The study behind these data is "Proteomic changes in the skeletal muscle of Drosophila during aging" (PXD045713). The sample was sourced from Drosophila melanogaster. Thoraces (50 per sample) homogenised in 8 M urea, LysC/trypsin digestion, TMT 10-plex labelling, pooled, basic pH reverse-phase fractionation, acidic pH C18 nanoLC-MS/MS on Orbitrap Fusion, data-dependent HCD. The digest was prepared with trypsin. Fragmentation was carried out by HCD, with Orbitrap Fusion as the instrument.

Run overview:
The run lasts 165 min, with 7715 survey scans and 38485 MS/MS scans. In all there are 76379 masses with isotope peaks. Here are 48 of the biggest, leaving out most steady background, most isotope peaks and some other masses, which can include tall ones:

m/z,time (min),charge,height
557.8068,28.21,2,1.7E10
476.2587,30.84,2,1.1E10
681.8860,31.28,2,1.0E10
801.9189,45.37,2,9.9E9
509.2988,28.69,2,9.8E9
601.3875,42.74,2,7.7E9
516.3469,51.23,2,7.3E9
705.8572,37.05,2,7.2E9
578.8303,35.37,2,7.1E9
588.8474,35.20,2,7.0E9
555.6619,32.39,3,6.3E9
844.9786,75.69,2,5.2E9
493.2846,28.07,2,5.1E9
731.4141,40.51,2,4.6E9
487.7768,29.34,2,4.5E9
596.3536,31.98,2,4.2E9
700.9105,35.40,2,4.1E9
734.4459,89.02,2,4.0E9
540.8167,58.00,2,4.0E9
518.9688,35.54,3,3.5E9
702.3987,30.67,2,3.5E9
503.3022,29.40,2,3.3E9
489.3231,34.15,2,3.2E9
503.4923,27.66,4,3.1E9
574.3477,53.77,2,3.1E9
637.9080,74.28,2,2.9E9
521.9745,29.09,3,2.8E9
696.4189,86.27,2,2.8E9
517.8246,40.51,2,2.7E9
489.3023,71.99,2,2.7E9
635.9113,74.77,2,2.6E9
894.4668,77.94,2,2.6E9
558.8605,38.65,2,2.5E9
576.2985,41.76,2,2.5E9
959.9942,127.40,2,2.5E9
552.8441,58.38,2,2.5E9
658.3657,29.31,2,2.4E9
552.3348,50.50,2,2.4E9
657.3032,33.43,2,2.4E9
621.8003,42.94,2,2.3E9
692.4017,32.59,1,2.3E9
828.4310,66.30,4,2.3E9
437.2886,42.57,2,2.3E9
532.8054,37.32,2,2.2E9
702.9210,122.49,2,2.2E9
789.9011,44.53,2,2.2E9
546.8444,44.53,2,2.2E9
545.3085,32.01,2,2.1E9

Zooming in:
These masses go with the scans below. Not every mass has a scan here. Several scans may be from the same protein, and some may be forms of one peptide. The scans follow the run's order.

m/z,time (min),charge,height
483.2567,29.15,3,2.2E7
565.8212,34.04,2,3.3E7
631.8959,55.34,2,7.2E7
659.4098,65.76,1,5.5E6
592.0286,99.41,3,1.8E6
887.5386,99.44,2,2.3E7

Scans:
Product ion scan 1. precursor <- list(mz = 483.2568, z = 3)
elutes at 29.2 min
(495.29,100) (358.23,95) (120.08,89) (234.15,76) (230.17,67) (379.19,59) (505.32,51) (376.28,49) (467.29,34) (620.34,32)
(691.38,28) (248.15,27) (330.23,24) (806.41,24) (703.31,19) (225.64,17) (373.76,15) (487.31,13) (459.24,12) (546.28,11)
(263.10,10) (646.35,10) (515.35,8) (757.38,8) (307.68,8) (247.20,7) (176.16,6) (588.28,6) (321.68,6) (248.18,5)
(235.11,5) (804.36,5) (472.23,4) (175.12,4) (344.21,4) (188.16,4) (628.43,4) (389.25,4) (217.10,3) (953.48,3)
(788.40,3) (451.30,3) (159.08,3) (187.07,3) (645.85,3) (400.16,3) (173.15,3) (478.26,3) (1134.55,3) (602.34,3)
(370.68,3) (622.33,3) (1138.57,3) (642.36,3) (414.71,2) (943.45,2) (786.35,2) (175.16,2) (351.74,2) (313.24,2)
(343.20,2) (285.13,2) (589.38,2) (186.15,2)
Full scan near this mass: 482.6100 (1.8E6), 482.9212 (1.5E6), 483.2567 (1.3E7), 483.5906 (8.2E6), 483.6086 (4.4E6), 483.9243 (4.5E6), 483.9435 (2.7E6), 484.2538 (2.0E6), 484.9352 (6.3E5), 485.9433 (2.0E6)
Putative IDs:
  (+229.16)-QHFDADEK(+229.16) [99%]
Protein: G protein-coupled receptor kinase 1 (Gprk1, P32865)
Peak assignments:
m/z 120.08: Imm-F
m/z 159.08: DA-CO internal
m/z 187.07: DA internal
m/z 230.17: intact tag
m/z 235.11: FD-CO internal
m/z 248.15: b2++
m/z 263.10: FD internal
m/z 285.13: HF internal
m/z 321.68: b3++
m/z 330.23: a1
m/z 358.23: b1
m/z 370.68: b4-NH3++
m/z 376.28: y1
m/z 379.19: b4++
m/z 400.16: HFD internal
m/z 414.71: b5++
m/z 467.29: a2
m/z 472.23: b6++
m/z 478.26: b2-NH3
m/z 487.31: y2-H2O
m/z 495.29: b2
m/z 505.32: y2
m/z 602.34: y3-H2O
m/z 620.34: y3
m/z 642.36: b3
m/z 691.38: y4
m/z 757.38: b4
m/z 788.40: y5-H2O
m/z 806.41: y5
m/z 943.45: b6
m/z 953.48: y6

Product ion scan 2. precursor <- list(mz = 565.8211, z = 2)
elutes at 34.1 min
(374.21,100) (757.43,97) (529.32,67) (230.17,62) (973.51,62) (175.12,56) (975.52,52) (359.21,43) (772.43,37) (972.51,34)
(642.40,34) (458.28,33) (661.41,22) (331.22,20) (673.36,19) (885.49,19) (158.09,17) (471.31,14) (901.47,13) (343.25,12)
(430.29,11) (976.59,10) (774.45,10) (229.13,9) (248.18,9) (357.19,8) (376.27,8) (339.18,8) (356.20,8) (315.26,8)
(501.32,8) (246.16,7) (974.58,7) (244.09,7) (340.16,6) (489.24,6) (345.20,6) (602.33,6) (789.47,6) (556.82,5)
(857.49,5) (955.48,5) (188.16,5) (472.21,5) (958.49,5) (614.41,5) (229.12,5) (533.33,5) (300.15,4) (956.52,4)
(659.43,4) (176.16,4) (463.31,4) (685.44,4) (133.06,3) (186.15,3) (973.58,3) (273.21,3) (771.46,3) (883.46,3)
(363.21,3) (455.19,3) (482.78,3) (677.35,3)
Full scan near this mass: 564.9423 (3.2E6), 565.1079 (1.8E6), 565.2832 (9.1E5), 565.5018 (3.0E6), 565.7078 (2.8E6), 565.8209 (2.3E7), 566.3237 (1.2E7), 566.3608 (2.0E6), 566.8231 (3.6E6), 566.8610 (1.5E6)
Putative IDs:
  (+229.16)-EVALDQAR [99%]
Protein: Exocyst complex component 4 (Sec8, Q9VNH6)
Peak assignments:
m/z 158.09: y1-NH3
m/z 175.12: y1
m/z 229.12: LD internal
m/z 229.13: y2-NH3
m/z 230.17: intact tag
m/z 244.09: DQ internal
m/z 246.16: y2
m/z 300.15: ALD internal
m/z 331.22: a1
m/z 356.20: y3-H2O
m/z 357.19: y3-NH3
m/z 359.21: b1
m/z 374.21: y3
m/z 430.29: a2
m/z 458.28: b2
m/z 472.21: y4-NH3
m/z 489.24: y4
m/z 501.32: a3
m/z 529.32: b3
m/z 556.82: prec-H2O++
m/z 602.33: y5
m/z 614.41: a4
m/z 642.40: b4
m/z 673.36: y6
m/z 757.43: b5
m/z 772.43: y7
m/z 857.49: a6
m/z 885.49: b6
m/z 956.52: b7

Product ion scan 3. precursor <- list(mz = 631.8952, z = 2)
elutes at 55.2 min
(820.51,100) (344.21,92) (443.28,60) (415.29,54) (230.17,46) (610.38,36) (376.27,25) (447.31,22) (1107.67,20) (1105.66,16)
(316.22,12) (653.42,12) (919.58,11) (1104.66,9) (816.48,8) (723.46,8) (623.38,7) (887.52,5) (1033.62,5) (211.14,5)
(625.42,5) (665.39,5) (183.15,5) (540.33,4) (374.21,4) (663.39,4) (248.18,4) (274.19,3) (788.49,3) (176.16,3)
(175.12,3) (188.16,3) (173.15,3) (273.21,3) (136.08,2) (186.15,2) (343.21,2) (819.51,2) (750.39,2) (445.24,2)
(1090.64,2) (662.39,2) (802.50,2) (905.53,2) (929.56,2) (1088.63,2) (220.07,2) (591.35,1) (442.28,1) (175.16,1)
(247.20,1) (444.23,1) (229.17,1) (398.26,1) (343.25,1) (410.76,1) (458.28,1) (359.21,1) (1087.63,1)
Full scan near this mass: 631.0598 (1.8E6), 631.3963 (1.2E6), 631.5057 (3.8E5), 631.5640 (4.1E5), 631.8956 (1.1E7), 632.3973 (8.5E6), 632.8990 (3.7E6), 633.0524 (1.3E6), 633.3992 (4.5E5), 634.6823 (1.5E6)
Putative IDs:
  (+229.16)-NVPIYAK(+229.16) [99%]
Protein: Alanine--tRNA ligase, cytoplasmic (AlaRS, Q9VLM8)
Peak assignments:
m/z 136.08: Imm-Y
m/z 183.15: PI-CO internal
m/z 211.14: PI internal
m/z 230.17: intact tag
m/z 316.22: a1
m/z 344.21: b1
m/z 374.21: PIY internal
m/z 376.27: y1
m/z 410.76: y5++
m/z 415.29: a2
m/z 443.28: b2
m/z 445.24: PIYA internal
m/z 447.31: y2
m/z 540.33: b3
m/z 610.38: y3
m/z 623.38: prec-NH3++
m/z 625.42: a4
m/z 653.42: b4
m/z 723.46: y4
m/z 788.49: a5
m/z 816.48: b5
m/z 820.51: y5
m/z 887.52: b6
m/z 919.58: y6

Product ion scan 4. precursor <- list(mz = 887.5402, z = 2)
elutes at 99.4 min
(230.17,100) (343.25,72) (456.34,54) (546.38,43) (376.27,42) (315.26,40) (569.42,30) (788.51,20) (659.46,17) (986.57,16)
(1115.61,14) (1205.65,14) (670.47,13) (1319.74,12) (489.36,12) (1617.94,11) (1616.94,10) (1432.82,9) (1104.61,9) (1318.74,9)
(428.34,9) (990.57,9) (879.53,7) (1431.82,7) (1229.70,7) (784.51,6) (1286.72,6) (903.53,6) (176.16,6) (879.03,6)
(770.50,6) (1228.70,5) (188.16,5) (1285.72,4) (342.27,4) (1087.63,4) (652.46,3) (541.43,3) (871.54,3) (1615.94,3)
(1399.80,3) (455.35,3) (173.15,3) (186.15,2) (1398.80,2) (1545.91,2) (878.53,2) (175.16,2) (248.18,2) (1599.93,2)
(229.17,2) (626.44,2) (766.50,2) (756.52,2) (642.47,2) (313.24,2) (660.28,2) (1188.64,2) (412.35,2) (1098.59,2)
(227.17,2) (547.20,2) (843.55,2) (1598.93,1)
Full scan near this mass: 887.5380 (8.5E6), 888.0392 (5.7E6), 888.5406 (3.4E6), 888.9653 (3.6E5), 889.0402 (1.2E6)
Putative IDs:
  (+229.16)-IILTNSDEIGLK(+229.16) [99%]
Protein: G protein-coupled receptor kinase 1 (Gprk1, P32865)
Peak assignments:
m/z 227.17: IL internal
m/z 230.17: intact tag
m/z 315.26: a1
m/z 343.25: b1
m/z 376.27: y1
m/z 428.34: a2
m/z 456.34: b2
m/z 489.36: y2
m/z 541.43: a3
m/z 546.38: y3
m/z 569.42: b3
m/z 642.47: a4
m/z 652.46: b4-H2O
m/z 659.46: y4
m/z 670.47: b4
m/z 756.52: a5
m/z 766.50: b5-H2O
m/z 770.50: y5-H2O
m/z 784.51: b5
m/z 788.51: y5
m/z 843.55: a6
m/z 871.54: b6
m/z 878.53: prec-H2O++
m/z 879.03: prec-NH3++
m/z 879.53: prec-NH3++ isotope
m/z 903.53: y6
m/z 986.57: b7
m/z 990.57: y7
m/z 1098.59: b8-NH3
m/z 1104.61: y8
m/z 1115.61: b8
m/z 1205.65: y9
m/z 1228.70: b9
m/z 1229.70: b9 isotope
m/z 1285.72: b10
m/z 1286.72: b10 isotope
m/z 1318.74: y10
m/z 1319.74: y10 isotope
m/z 1398.80: b11
m/z 1399.80: b11 isotope
m/z 1431.82: y11
m/z 1432.82: y11 isotope

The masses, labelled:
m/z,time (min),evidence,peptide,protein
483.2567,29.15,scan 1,(+229.16)-QHFDADEK(+229.16),Gprk1
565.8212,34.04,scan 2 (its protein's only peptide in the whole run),(+229.16)-EVALDQAR,Sec8 (rests on one peptide)
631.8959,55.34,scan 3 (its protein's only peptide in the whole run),(+229.16)-NVPIYAK(+229.16),AlaRS (rests on one peptide)
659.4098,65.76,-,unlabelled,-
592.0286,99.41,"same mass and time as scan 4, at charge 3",(+229.16)-IILTNSDEIGLK(+229.16),Gprk1
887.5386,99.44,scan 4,(+229.16)-IILTNSDEIGLK(+229.16),Gprk1

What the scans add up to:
- Scans 1 and 4: 2 peptides of G protein-coupled receptor kinase 1 (Gprk1, P32865). These scans cover residues 547-554 and 635-646 of its 700 residues.